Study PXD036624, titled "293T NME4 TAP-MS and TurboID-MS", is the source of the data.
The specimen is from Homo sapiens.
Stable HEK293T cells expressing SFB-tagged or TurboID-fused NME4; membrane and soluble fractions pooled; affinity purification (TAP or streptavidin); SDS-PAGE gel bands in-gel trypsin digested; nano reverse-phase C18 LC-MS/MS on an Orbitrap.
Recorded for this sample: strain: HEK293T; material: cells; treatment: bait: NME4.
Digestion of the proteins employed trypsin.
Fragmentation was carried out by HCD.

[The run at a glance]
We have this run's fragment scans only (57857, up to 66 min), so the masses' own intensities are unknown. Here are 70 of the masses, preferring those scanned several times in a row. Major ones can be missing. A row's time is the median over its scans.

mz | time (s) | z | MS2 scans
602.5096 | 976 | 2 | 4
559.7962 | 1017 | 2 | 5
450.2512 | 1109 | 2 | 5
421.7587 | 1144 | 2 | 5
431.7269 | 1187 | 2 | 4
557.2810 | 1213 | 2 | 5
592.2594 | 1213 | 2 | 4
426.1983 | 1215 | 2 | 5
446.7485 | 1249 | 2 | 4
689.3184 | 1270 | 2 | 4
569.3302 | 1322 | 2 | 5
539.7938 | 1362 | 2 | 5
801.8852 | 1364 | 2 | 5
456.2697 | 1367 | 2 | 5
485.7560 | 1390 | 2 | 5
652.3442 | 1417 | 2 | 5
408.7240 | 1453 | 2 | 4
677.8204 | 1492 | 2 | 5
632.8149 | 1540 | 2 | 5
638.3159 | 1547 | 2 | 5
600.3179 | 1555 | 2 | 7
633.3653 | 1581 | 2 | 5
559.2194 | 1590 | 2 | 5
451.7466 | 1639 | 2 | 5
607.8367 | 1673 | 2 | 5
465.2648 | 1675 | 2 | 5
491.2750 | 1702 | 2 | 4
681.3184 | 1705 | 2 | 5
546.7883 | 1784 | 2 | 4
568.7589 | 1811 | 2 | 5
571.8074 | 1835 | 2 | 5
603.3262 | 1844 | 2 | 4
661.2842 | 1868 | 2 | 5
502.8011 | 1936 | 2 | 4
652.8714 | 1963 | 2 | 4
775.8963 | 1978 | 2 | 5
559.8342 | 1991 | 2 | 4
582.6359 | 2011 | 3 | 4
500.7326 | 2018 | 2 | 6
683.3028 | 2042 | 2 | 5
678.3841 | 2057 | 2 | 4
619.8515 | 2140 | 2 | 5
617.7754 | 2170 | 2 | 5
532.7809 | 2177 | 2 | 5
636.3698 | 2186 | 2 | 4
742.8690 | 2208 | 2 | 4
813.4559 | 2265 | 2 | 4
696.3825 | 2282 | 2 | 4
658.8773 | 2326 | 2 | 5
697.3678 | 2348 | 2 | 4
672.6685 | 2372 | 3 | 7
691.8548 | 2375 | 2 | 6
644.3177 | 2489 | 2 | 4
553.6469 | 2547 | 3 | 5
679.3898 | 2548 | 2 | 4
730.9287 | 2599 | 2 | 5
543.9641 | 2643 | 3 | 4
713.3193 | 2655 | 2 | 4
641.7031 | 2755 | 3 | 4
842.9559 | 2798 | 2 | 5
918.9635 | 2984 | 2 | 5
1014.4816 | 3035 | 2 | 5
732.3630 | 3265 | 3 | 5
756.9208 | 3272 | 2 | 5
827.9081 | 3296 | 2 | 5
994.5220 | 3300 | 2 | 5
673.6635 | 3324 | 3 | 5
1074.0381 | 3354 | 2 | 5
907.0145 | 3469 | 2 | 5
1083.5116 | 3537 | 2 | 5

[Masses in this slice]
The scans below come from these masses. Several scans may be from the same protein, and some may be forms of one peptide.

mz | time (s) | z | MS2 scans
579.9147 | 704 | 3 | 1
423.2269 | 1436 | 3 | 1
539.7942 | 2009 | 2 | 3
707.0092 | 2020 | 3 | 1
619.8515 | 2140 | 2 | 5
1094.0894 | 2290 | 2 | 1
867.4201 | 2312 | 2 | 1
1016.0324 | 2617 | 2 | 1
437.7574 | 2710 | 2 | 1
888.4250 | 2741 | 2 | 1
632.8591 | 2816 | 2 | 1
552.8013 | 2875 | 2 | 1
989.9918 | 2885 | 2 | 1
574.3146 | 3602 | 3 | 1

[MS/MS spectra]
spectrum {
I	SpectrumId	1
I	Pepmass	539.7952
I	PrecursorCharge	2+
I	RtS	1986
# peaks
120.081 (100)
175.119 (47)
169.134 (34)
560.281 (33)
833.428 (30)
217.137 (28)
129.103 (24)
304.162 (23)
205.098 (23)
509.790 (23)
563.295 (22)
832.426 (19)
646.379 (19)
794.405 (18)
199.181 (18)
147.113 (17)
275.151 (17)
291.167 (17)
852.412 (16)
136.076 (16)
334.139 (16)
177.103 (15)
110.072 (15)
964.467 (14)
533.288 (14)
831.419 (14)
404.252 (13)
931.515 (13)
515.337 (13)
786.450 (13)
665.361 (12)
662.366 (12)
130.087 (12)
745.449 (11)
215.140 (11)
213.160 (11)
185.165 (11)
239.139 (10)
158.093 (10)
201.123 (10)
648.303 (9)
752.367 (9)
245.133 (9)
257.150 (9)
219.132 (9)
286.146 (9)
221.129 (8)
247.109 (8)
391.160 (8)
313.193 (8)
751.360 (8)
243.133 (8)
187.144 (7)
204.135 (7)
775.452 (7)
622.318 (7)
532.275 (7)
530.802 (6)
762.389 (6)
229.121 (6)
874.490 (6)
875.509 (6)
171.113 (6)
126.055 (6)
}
What each peak is:
  147.11 y1 +K
  204.14 y2 +G
  291.17 y3 +S
  404.25 y4 +I
  646.38 y6 +LE
  745.45 y7 +V
  874.49 y8 +E
  931.52 y9 +G
  205.10 b2 +FG
  334.14 b3 +E
  129.10 y1-H2O
  130.09 y1-NH3
  177.10 a2
  120.08 imm F
Leading candidate: FGEVLEISGK
P(correct): 99%
From: Phosducin-like protein 3 (PDCL3, Q9H2J4)

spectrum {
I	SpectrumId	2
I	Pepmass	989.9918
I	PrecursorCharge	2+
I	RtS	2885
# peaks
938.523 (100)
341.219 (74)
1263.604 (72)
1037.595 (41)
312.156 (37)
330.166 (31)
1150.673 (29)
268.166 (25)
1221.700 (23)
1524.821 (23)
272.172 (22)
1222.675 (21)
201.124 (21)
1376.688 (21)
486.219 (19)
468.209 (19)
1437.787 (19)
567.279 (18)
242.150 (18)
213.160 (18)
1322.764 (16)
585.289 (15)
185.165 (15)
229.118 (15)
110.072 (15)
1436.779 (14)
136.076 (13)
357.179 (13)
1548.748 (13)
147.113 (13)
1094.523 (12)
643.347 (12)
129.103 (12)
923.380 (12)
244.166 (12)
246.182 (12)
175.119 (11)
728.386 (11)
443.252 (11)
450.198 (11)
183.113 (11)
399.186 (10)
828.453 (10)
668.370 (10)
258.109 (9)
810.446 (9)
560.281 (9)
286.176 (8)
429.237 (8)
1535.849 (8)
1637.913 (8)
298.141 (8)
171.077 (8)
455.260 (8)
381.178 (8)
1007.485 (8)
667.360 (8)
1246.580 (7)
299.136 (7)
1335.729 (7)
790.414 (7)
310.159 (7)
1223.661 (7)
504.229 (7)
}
What each peak is:
  147.11 y1 +K
  244.17 y2 +P
  341.22 y3 +P
  455.26 y4 +N
  643.35 y6 +ST
  790.41 y7 +F
  1263.60 y11
  1376.69 y12 +L
  229.12 b2 +EV
  330.17 b3 +T
  504.23 b5 +SS
  129.10 y1-H2O
  1246.58 y11-NH3
  312.16 b3-H2O
  399.19 b4-H2O
  486.22 b5-H2O
  585.29 b6-H2O
  201.12 a2
  450.20 internal FSTN
Leading candidate: EVTSSVLPNDFFSTNPPK
P(correct): 99%
From: Zinc finger protein 830 (ZNF830, Q96NB3)

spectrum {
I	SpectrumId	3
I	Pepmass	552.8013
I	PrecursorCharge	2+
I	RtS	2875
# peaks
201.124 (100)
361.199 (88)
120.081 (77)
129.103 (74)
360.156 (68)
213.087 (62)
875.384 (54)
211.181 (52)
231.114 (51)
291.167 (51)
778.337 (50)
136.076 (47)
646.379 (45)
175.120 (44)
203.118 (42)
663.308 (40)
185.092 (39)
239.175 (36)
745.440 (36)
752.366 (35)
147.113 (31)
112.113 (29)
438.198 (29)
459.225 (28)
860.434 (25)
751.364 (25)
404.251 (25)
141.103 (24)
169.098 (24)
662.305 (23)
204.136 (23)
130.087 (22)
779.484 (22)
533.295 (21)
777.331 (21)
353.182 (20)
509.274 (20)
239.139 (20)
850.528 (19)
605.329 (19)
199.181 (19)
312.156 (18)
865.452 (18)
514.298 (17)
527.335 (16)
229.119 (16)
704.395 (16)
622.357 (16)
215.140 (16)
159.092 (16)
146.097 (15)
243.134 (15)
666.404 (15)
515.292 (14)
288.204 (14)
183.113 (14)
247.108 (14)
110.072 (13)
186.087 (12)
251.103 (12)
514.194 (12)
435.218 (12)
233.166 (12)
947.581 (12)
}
Relative to scan 1, this peptide measures about 26.01 Da heavier. Recurring here: scan 1's y1, y2, y3, y4, y6 and y7. Shifted by that mass: scan 1's b2 to 231.11, b3 to 360.16.
What each peak is:
  147.11 y1 +K
  204.14 y2 +G
  291.17 y3 +S
  404.25 y4 +I
  533.30 y5 +E
  646.38 y6 +L
  745.44 y7 +V
  231.11 b2 +(+26.02)-FG
  360.16 b3 +E
  459.23 b4 +V
  129.10 y1-H2O
  130.09 y1-NH3
  146.10 a1
  203.12 a2
  120.08 imm F
Leading candidate: (+26.02)-FGEVLEISGK
P(correct): 85%
From: Phosducin-like protein 3 (PDCL3, Q9H2J4)

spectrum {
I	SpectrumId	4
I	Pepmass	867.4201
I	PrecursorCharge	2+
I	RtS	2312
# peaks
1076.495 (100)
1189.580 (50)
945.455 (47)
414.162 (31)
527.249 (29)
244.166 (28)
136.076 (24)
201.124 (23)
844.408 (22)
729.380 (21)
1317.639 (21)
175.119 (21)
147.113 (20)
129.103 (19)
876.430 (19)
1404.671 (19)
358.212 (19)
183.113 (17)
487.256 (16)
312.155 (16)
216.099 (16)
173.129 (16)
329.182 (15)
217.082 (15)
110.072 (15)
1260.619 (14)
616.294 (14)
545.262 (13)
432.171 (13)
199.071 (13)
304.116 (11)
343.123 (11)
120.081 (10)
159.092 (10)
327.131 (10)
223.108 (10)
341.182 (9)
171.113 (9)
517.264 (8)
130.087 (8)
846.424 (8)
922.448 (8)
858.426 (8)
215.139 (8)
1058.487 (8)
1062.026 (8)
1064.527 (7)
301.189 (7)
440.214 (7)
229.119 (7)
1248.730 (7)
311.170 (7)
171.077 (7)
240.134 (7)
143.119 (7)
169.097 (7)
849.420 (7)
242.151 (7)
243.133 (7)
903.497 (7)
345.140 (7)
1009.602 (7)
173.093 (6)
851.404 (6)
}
What each peak is:
  147.11 y1 +K
  244.17 y2 +P
  358.21 y3 +N
  487.26 y4 +E
  616.29 y5 +E
  729.38 y6 +L
  844.41 y7 +D
  945.46 y8 +T
  1076.50 y9 +M
  1189.58 y10 +I
  1260.62 y11 +A
  1317.64 y12 +G
  1404.67 y13 +S
  201.12 b2 +LS
  545.26 b6
  129.10 y1-H2O
  130.09 y1-NH3
  341.18 y3-NH3
  1058.49 y9-H2O
  183.11 b2-H2O
  312.16 b3-H2O
  527.25 b6-H2O
  173.13 a2
  517.26 a6
  199.07 internal SE-H2O
  215.14 internal LE-CO
  216.10 internal SGA
  217.08 internal SE
  229.12 internal DL
  242.15 internal GAI
  243.13 internal LE
  304.12 internal SES
  329.18 internal SGAI
  345.14 internal ESGA
Leading candidate: LSESGAIMTDLEENPK
P(correct): 99%
From: Phosducin-like protein 3 (PDCL3, Q9H2J4)

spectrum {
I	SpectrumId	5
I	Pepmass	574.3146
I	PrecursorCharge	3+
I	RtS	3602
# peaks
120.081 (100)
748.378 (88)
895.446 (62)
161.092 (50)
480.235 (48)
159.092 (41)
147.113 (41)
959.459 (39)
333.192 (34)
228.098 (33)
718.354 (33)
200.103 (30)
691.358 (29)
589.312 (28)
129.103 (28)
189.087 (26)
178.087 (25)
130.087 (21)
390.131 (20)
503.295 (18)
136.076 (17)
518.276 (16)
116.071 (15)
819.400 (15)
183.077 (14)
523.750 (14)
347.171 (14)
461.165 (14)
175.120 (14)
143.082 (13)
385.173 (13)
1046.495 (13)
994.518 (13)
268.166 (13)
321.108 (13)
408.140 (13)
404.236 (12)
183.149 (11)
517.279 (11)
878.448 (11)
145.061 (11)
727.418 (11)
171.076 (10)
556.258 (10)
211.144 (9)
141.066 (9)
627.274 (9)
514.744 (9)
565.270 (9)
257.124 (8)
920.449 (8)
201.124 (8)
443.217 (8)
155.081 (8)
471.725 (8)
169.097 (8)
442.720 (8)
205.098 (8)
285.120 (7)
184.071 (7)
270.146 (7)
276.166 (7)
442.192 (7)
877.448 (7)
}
What each peak is:
  175.12 y1 +R
  276.17 y2 +T
  503.30 y4 +NL
  691.36 y6 +GM
  748.38 y7 +G
  895.45 y8 +F
  994.52 y9 +V
  200.10 b2 +AQ
  347.17 b3 +F
  517.28 b5 +IG
  727.42 b7 +PL
  183.08 b2-NH3
  268.17 internal IGP
  120.08 imm F
Leading candidate: AQFIGPLVFGGMNLTR
P(correct): 99%
From: Phosducin-like protein 3 (PDCL3, Q9H2J4)

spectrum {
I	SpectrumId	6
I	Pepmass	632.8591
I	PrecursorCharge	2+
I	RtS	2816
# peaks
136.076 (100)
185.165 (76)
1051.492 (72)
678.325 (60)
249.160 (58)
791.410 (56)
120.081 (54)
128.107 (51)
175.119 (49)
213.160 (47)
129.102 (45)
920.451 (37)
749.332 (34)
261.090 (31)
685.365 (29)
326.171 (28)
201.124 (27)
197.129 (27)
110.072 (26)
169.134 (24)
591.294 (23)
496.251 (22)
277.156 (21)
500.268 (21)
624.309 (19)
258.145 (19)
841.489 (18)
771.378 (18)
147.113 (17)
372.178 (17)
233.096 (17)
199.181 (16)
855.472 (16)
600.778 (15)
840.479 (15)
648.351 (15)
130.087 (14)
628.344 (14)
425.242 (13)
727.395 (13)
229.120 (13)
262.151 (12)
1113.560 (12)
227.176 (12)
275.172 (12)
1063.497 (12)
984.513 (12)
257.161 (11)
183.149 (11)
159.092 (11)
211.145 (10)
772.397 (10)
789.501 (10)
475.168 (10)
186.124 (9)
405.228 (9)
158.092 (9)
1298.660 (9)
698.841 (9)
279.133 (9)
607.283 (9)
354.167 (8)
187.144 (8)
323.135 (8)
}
What each peak is:
  175.12 y1 +R
  500.27 y4 +PPM
  727.40 y6 +QV
  840.48 y7 +L
  197.13 b2 +(+26.02)-VA
  326.17 b3 +E
  425.24 b4 +V
  158.09 y1-NH3
  169.13 a2
Leading candidate: (+26.02)-VAEVLQVPPMR
P(correct): 40%
From: NADH dehydrogenase [ubiquinone] flavoprotein 2, mitochondrial (NDUFV2, P19404), if the peptide is right

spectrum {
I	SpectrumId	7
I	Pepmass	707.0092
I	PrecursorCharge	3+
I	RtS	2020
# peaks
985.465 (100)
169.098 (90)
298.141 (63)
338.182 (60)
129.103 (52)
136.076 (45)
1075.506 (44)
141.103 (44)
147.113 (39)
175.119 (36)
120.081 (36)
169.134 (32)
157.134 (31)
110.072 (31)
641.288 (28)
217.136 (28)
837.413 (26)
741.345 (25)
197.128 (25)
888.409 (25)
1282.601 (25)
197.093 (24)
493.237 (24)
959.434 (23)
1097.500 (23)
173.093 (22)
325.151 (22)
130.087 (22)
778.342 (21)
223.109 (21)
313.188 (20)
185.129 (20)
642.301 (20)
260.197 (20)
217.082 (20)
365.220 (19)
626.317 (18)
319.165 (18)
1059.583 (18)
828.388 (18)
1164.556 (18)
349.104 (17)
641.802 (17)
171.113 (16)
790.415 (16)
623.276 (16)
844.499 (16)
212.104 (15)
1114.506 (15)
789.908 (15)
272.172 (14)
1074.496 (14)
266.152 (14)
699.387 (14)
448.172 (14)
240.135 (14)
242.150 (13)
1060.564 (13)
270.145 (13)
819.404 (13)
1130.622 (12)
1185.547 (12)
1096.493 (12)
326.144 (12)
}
What each peak is:
  147.11 y1 +K
  626.32 y5
  741.35 y6 +D
  888.41 y7 +F
  985.47 y8 +P
  493.24 y8++
  1114.51 y9 +E
  1185.55 y10 +A
  1282.60 y11 +P
  641.80 y11++
  641.29 b7
  837.41 b9 +PV
  129.10 y1-H2O
  130.09 y1-NH3
  1096.49 y9-H2O
  326.14 b4-H2O
  623.28 b7-H2O
  819.40 b9-H2O
  266.15 internal PAP
  298.14 internal EPA
  365.22 internal PAPV
  120.08 imm F
  136.08 imm Y
  642.30 y11++ isotope
Leading candidate: GGTQEPAPVPAEPFDNTTYK
P(correct): 90%
From: Isoform 2 of NADH dehydrogenase [ubiquinone] flavoprotein 3, mitochondrial (NDUFV3, P56181-2)

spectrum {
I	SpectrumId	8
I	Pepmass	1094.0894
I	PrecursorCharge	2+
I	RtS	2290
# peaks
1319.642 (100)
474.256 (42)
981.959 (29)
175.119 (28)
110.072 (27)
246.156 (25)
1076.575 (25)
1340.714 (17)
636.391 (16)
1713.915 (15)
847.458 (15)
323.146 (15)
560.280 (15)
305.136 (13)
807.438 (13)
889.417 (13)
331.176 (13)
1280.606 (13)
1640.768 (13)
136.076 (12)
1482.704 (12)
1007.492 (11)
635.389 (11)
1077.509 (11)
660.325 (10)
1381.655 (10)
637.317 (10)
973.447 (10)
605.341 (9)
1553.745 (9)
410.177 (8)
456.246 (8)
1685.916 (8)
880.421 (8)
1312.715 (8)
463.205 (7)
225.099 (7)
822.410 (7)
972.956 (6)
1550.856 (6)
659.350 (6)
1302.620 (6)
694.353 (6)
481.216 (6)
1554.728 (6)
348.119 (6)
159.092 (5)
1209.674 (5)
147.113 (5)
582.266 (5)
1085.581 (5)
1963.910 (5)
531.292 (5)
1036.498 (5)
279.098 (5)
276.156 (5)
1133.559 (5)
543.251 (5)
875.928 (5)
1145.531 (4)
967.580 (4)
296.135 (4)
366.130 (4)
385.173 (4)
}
What each peak is:
  147.11 y1 +K
  276.16 y2 +E
  474.26 y4 +PT
  637.32 y5 +Y
  847.46 y7 +PL
  967.58 b8
  1209.67 b10 +NQ
  605.34 b10++
  1340.71 b11 +M
  1550.86 b13 +PL
  1713.92 b14 +Y
  456.25 y4-H2O
  1312.72 a11
  1685.92 a14
  1085.58 precursor-NH3++
  136.08 imm Y
Leading candidate: RISQIQQLNQMPLYPTEK
P(correct): 90%
From: RNA helicase aquarius (AQR, O60306)

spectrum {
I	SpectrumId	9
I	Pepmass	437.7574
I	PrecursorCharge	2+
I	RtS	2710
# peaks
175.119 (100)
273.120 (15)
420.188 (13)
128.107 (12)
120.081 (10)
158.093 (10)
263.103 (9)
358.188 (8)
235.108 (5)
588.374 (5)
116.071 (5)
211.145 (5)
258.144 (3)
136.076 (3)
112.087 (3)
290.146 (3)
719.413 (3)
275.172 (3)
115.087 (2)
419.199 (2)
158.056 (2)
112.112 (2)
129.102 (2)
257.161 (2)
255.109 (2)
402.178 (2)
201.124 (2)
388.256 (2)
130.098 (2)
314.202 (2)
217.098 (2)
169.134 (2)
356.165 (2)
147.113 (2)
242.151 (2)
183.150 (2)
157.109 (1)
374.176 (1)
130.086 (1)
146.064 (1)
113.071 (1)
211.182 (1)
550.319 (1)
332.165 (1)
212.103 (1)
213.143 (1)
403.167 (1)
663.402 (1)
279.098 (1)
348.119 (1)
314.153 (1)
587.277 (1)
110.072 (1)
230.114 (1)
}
What each peak is:
  147.11 y1 +K
  275.17 y2 +Q
  388.26 y3 +I
  588.37 y5 +SL
  719.41 y6 +M
  374.18 b3 +(+42.01)-LMS
  129.10 y1-H2O
  130.09 y1-NH3
  257.16 y2-H2O
  258.14 y2-NH3
  356.17 b3-H2O
  128.11 a1
Leading candidate: (+42.01)-LMSLIQK
P(correct): 40%
From: Xaa-Pro aminopeptidase 3 (XPNPEP3, Q9NQH7), if the peptide is right

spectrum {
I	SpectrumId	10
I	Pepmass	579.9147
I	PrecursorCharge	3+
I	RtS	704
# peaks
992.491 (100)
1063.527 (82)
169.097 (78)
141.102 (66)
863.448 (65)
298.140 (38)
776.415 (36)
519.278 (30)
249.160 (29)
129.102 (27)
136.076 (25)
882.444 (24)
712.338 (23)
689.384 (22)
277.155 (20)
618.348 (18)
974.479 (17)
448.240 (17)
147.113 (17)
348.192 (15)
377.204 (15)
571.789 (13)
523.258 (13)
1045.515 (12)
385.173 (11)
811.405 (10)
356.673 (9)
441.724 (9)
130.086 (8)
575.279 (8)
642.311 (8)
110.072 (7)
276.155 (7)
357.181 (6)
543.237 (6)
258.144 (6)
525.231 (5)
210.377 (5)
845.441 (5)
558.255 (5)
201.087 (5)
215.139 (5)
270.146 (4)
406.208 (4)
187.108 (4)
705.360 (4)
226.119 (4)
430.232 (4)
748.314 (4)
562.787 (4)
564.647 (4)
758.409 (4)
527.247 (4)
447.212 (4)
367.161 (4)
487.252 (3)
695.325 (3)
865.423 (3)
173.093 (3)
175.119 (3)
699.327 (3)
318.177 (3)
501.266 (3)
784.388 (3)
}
What each peak is:
  147.11 y1 +K
  748.31 y14++
  129.10 y1-H2O
  130.09 y1-NH3
  187.11 y3-NH3++
  430.23 y4-NH3
  215.14 a2
Leading candidate: IEDVGSDEEDDSGKDK
P(correct): 60%
From: Heat shock protein HSP 90-beta (HSP90AB1, P08238) (or a close relative), if the peptide is right
Likely co-fragmented peptide: LYAVHQEGNK, 2+, precursor 579.80. Ions: b2 277.16, y3 318.18, b3 348.19, y5 575.28, y6 712.34, y7 811.41, y8 882.44

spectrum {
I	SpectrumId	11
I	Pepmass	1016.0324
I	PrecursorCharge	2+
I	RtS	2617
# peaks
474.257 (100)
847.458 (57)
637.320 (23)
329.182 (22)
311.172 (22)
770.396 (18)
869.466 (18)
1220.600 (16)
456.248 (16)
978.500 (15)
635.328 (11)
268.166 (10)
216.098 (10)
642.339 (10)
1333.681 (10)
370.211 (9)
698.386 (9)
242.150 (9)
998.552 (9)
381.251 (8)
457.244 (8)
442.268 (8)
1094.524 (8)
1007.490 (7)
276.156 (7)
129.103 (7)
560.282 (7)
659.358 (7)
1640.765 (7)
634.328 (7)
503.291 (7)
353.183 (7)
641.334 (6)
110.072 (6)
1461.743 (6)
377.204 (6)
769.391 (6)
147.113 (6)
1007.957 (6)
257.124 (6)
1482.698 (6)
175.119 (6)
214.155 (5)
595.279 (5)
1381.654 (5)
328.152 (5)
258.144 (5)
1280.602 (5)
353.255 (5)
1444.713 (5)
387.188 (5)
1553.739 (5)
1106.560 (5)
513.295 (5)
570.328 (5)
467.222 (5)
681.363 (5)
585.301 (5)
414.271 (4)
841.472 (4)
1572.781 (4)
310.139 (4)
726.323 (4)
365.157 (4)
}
Against scan 8, the neutral mass is about 156.11 Da lighter. Recurring here: scan 8's y1, y2, y4, y5 and y7.
What each peak is:
  147.11 y1 +K
  276.16 y2 +E
  377.20 y3 +T
  474.26 y4 +P
  637.32 y5 +Y
  847.46 y7 +PL
  978.50 y8 +M
  1106.56 y9 +Q
  1220.60 y10 +N
  1333.68 y11 +L
  1461.74 y12 +Q
  329.18 b3 +ISQ
  442.27 b4 +I
  570.33 b5 +Q
  698.39 b6 +Q
  129.10 y1-H2O
  258.14 y2-H2O
  456.25 y4-H2O
  1444.71 y12-NH3
  1572.78 y13-NH3
  311.17 b3-H2O
  681.36 b6-NH3
  414.27 a4
  214.16 internal QI-CO
  216.10 internal SQ
  242.15 internal QI
  257.12 internal QQ
  310.14 internal PTE-H2O
  328.15 internal PTE
  370.21 internal QIQ
  457.24 internal SQIQ
Leading candidate: ISQIQQLNQMPLYPTEK
P(correct): 99%
From: RNA helicase aquarius (AQR, O60306)

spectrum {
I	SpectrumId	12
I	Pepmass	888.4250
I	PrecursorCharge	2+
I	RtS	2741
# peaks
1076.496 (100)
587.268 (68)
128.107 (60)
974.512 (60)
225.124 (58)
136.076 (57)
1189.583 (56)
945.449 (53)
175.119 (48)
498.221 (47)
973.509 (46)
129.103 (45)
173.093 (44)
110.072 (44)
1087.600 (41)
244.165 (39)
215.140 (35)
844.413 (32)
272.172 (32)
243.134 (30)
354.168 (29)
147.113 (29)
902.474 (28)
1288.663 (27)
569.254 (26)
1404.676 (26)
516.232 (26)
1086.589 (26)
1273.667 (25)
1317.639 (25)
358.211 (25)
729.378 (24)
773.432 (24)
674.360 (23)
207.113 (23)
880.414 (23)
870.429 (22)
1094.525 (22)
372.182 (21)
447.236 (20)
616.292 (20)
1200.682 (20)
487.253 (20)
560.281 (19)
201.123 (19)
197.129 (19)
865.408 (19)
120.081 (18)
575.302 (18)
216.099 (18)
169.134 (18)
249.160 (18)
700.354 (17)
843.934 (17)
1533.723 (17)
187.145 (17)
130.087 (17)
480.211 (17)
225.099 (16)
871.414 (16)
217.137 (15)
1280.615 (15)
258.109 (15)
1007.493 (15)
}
Relative to scan 4, this peptide measures about 42.01 Da heavier. Shared peaks include scan 4's y5, y6, y7, y8, y9, y10, y12 and y13. Moved by the same mass: that scan's b2 to 243.13, b6 to 587.27.
What each peak is:
  147.11 y1 +K
  244.17 y2 +P
  358.21 y3 +N
  487.25 y4 +E
  616.29 y5 +E
  729.38 y6 +L
  844.41 y7 +D
  945.45 y8 +T
  1076.50 y9 +M
  1189.58 y10 +I
  1317.64 y12 +GA
  1404.68 y13 +S
  1533.72 y14 +E
  243.13 b2 +(+42.01)-LS
  372.18 b3 +E
  516.23 b5 +SG
  587.27 b6 +A
  700.35 b7 +I
  129.10 y1-H2O
  130.09 y1-NH3
  225.12 b2-H2O
  354.17 b3-H2O
  498.22 b5-H2O
  569.25 b6-H2O
  128.11 a1
  215.14 a2
  216.10 internal SGA
Leading candidate: (+42.01)-LSESGAIMTDLEENPK
P(correct): 85%
From: Phosducin-like protein 3 (PDCL3, Q9H2J4)

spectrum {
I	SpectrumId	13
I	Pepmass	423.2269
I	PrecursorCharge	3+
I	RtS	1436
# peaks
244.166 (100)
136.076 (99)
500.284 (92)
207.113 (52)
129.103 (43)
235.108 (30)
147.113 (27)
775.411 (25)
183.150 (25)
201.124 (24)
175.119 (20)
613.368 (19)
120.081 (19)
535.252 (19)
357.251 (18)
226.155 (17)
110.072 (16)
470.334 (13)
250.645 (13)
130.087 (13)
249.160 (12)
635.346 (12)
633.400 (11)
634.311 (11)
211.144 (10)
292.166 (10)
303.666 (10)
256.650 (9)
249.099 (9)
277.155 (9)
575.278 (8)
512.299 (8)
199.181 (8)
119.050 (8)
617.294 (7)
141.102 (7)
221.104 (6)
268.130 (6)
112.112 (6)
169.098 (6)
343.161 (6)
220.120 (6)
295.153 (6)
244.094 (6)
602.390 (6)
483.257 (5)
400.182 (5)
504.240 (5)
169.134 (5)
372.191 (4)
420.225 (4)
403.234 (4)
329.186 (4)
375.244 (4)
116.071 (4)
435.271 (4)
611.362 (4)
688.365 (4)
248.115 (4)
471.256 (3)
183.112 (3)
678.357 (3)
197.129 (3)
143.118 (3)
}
What each peak is:
  175.12 y1 +R
  504.24 y4 +EEA
  575.28 y5 +A
  688.37 y6 +L
Leading candidate: GSPAPAVLAEEAR
P(correct): 75%
From: Isoform 2 of NADH dehydrogenase [ubiquinone] flavoprotein 3, mitochondrial (NDUFV3, P56181-2), if the peptide is right
Likely co-fragmented peptide: YKQDVYLLPK, 3+, precursor 422.91. Ions: y1 147.11, y2 244.17, b2 292.17, y3 357.25, b3 420.23, y4 470.33, b4 535.25, y5 633.40

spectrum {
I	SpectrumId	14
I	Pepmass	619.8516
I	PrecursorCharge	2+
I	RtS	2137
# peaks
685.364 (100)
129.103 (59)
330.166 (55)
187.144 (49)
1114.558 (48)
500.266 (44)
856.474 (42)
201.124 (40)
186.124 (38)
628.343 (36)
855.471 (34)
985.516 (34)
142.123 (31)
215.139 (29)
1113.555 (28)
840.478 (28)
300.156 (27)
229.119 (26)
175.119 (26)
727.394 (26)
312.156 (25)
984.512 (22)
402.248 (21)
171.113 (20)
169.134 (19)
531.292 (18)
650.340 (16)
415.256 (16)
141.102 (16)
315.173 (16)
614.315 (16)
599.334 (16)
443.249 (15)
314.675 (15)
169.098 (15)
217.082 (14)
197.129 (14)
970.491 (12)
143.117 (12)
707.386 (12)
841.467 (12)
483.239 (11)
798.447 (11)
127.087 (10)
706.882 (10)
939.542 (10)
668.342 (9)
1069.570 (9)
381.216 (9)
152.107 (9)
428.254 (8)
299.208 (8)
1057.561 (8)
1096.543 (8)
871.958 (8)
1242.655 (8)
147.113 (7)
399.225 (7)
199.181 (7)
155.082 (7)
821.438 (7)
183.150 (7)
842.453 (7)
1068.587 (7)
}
What each peak is:
  175.12 y1 +R
  500.27 y4 +PPM
  599.33 y5 +V
  727.39 y6 +Q
  840.48 y7 +L
  939.54 y8 +V
  1068.59 y9 +E
  171.11 b2 +VA
  300.16 b3 +E
  399.23 b4 +V
  483.24 y4-NH3
  381.22 b4-H2O
  143.12 a2
Leading candidate: VAEVLQVPPMR
P(correct): 99%
From: NADH dehydrogenase [ubiquinone] flavoprotein 2, mitochondrial (NDUFV2, P19404)

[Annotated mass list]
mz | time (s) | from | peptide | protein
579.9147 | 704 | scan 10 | IEDVGSDEEDDSGKDK (uncertain) | HSP90AB1 (or a close relative), if the peptide is right
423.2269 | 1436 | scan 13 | GSPAPAVLAEEAR (uncertain) | NDUFV3, if the peptide is right
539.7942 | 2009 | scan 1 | FGEVLEISGK | PDCL3
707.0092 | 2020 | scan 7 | GGTQEPAPVPAEPFDNTTYK | NDUFV3
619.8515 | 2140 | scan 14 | VAEVLQVPPMR | NDUFV2
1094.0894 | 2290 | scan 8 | RISQIQQLNQMPLYPTEK | AQR
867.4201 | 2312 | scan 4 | LSESGAIMTDLEENPK | PDCL3
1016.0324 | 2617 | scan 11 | ISQIQQLNQMPLYPTEK | AQR
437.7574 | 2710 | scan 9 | (+42.01)-LMSLIQK (only a guess) | XPNPEP3, if the peptide is right
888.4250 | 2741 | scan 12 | (+42.01)-LSESGAIMTDLEENPK | PDCL3
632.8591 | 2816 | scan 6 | (+26.02)-VAEVLQVPPMR (only a guess) | NDUFV2, if the peptide is right
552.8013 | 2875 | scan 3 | (+26.02)-FGEVLEISGK | PDCL3
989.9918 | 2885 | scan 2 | EVTSSVLPNDFFSTNPPK | ZNF830
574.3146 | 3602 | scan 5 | AQFIGPLVFGGMNLTR | PDCL3

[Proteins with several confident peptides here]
- Scans 1, 3, 4, 5 and 12: 3 peptides of Phosducin-like protein 3 (PDCL3, Q9H2J4). These scans cover residues 91-100, 176-191 and 198-213 of its 239 residues.
- Scans 8 and 11: 2 peptides of RNA helicase aquarius (AQR, O60306). These scans cover residues 414-431 of its 1485 residues.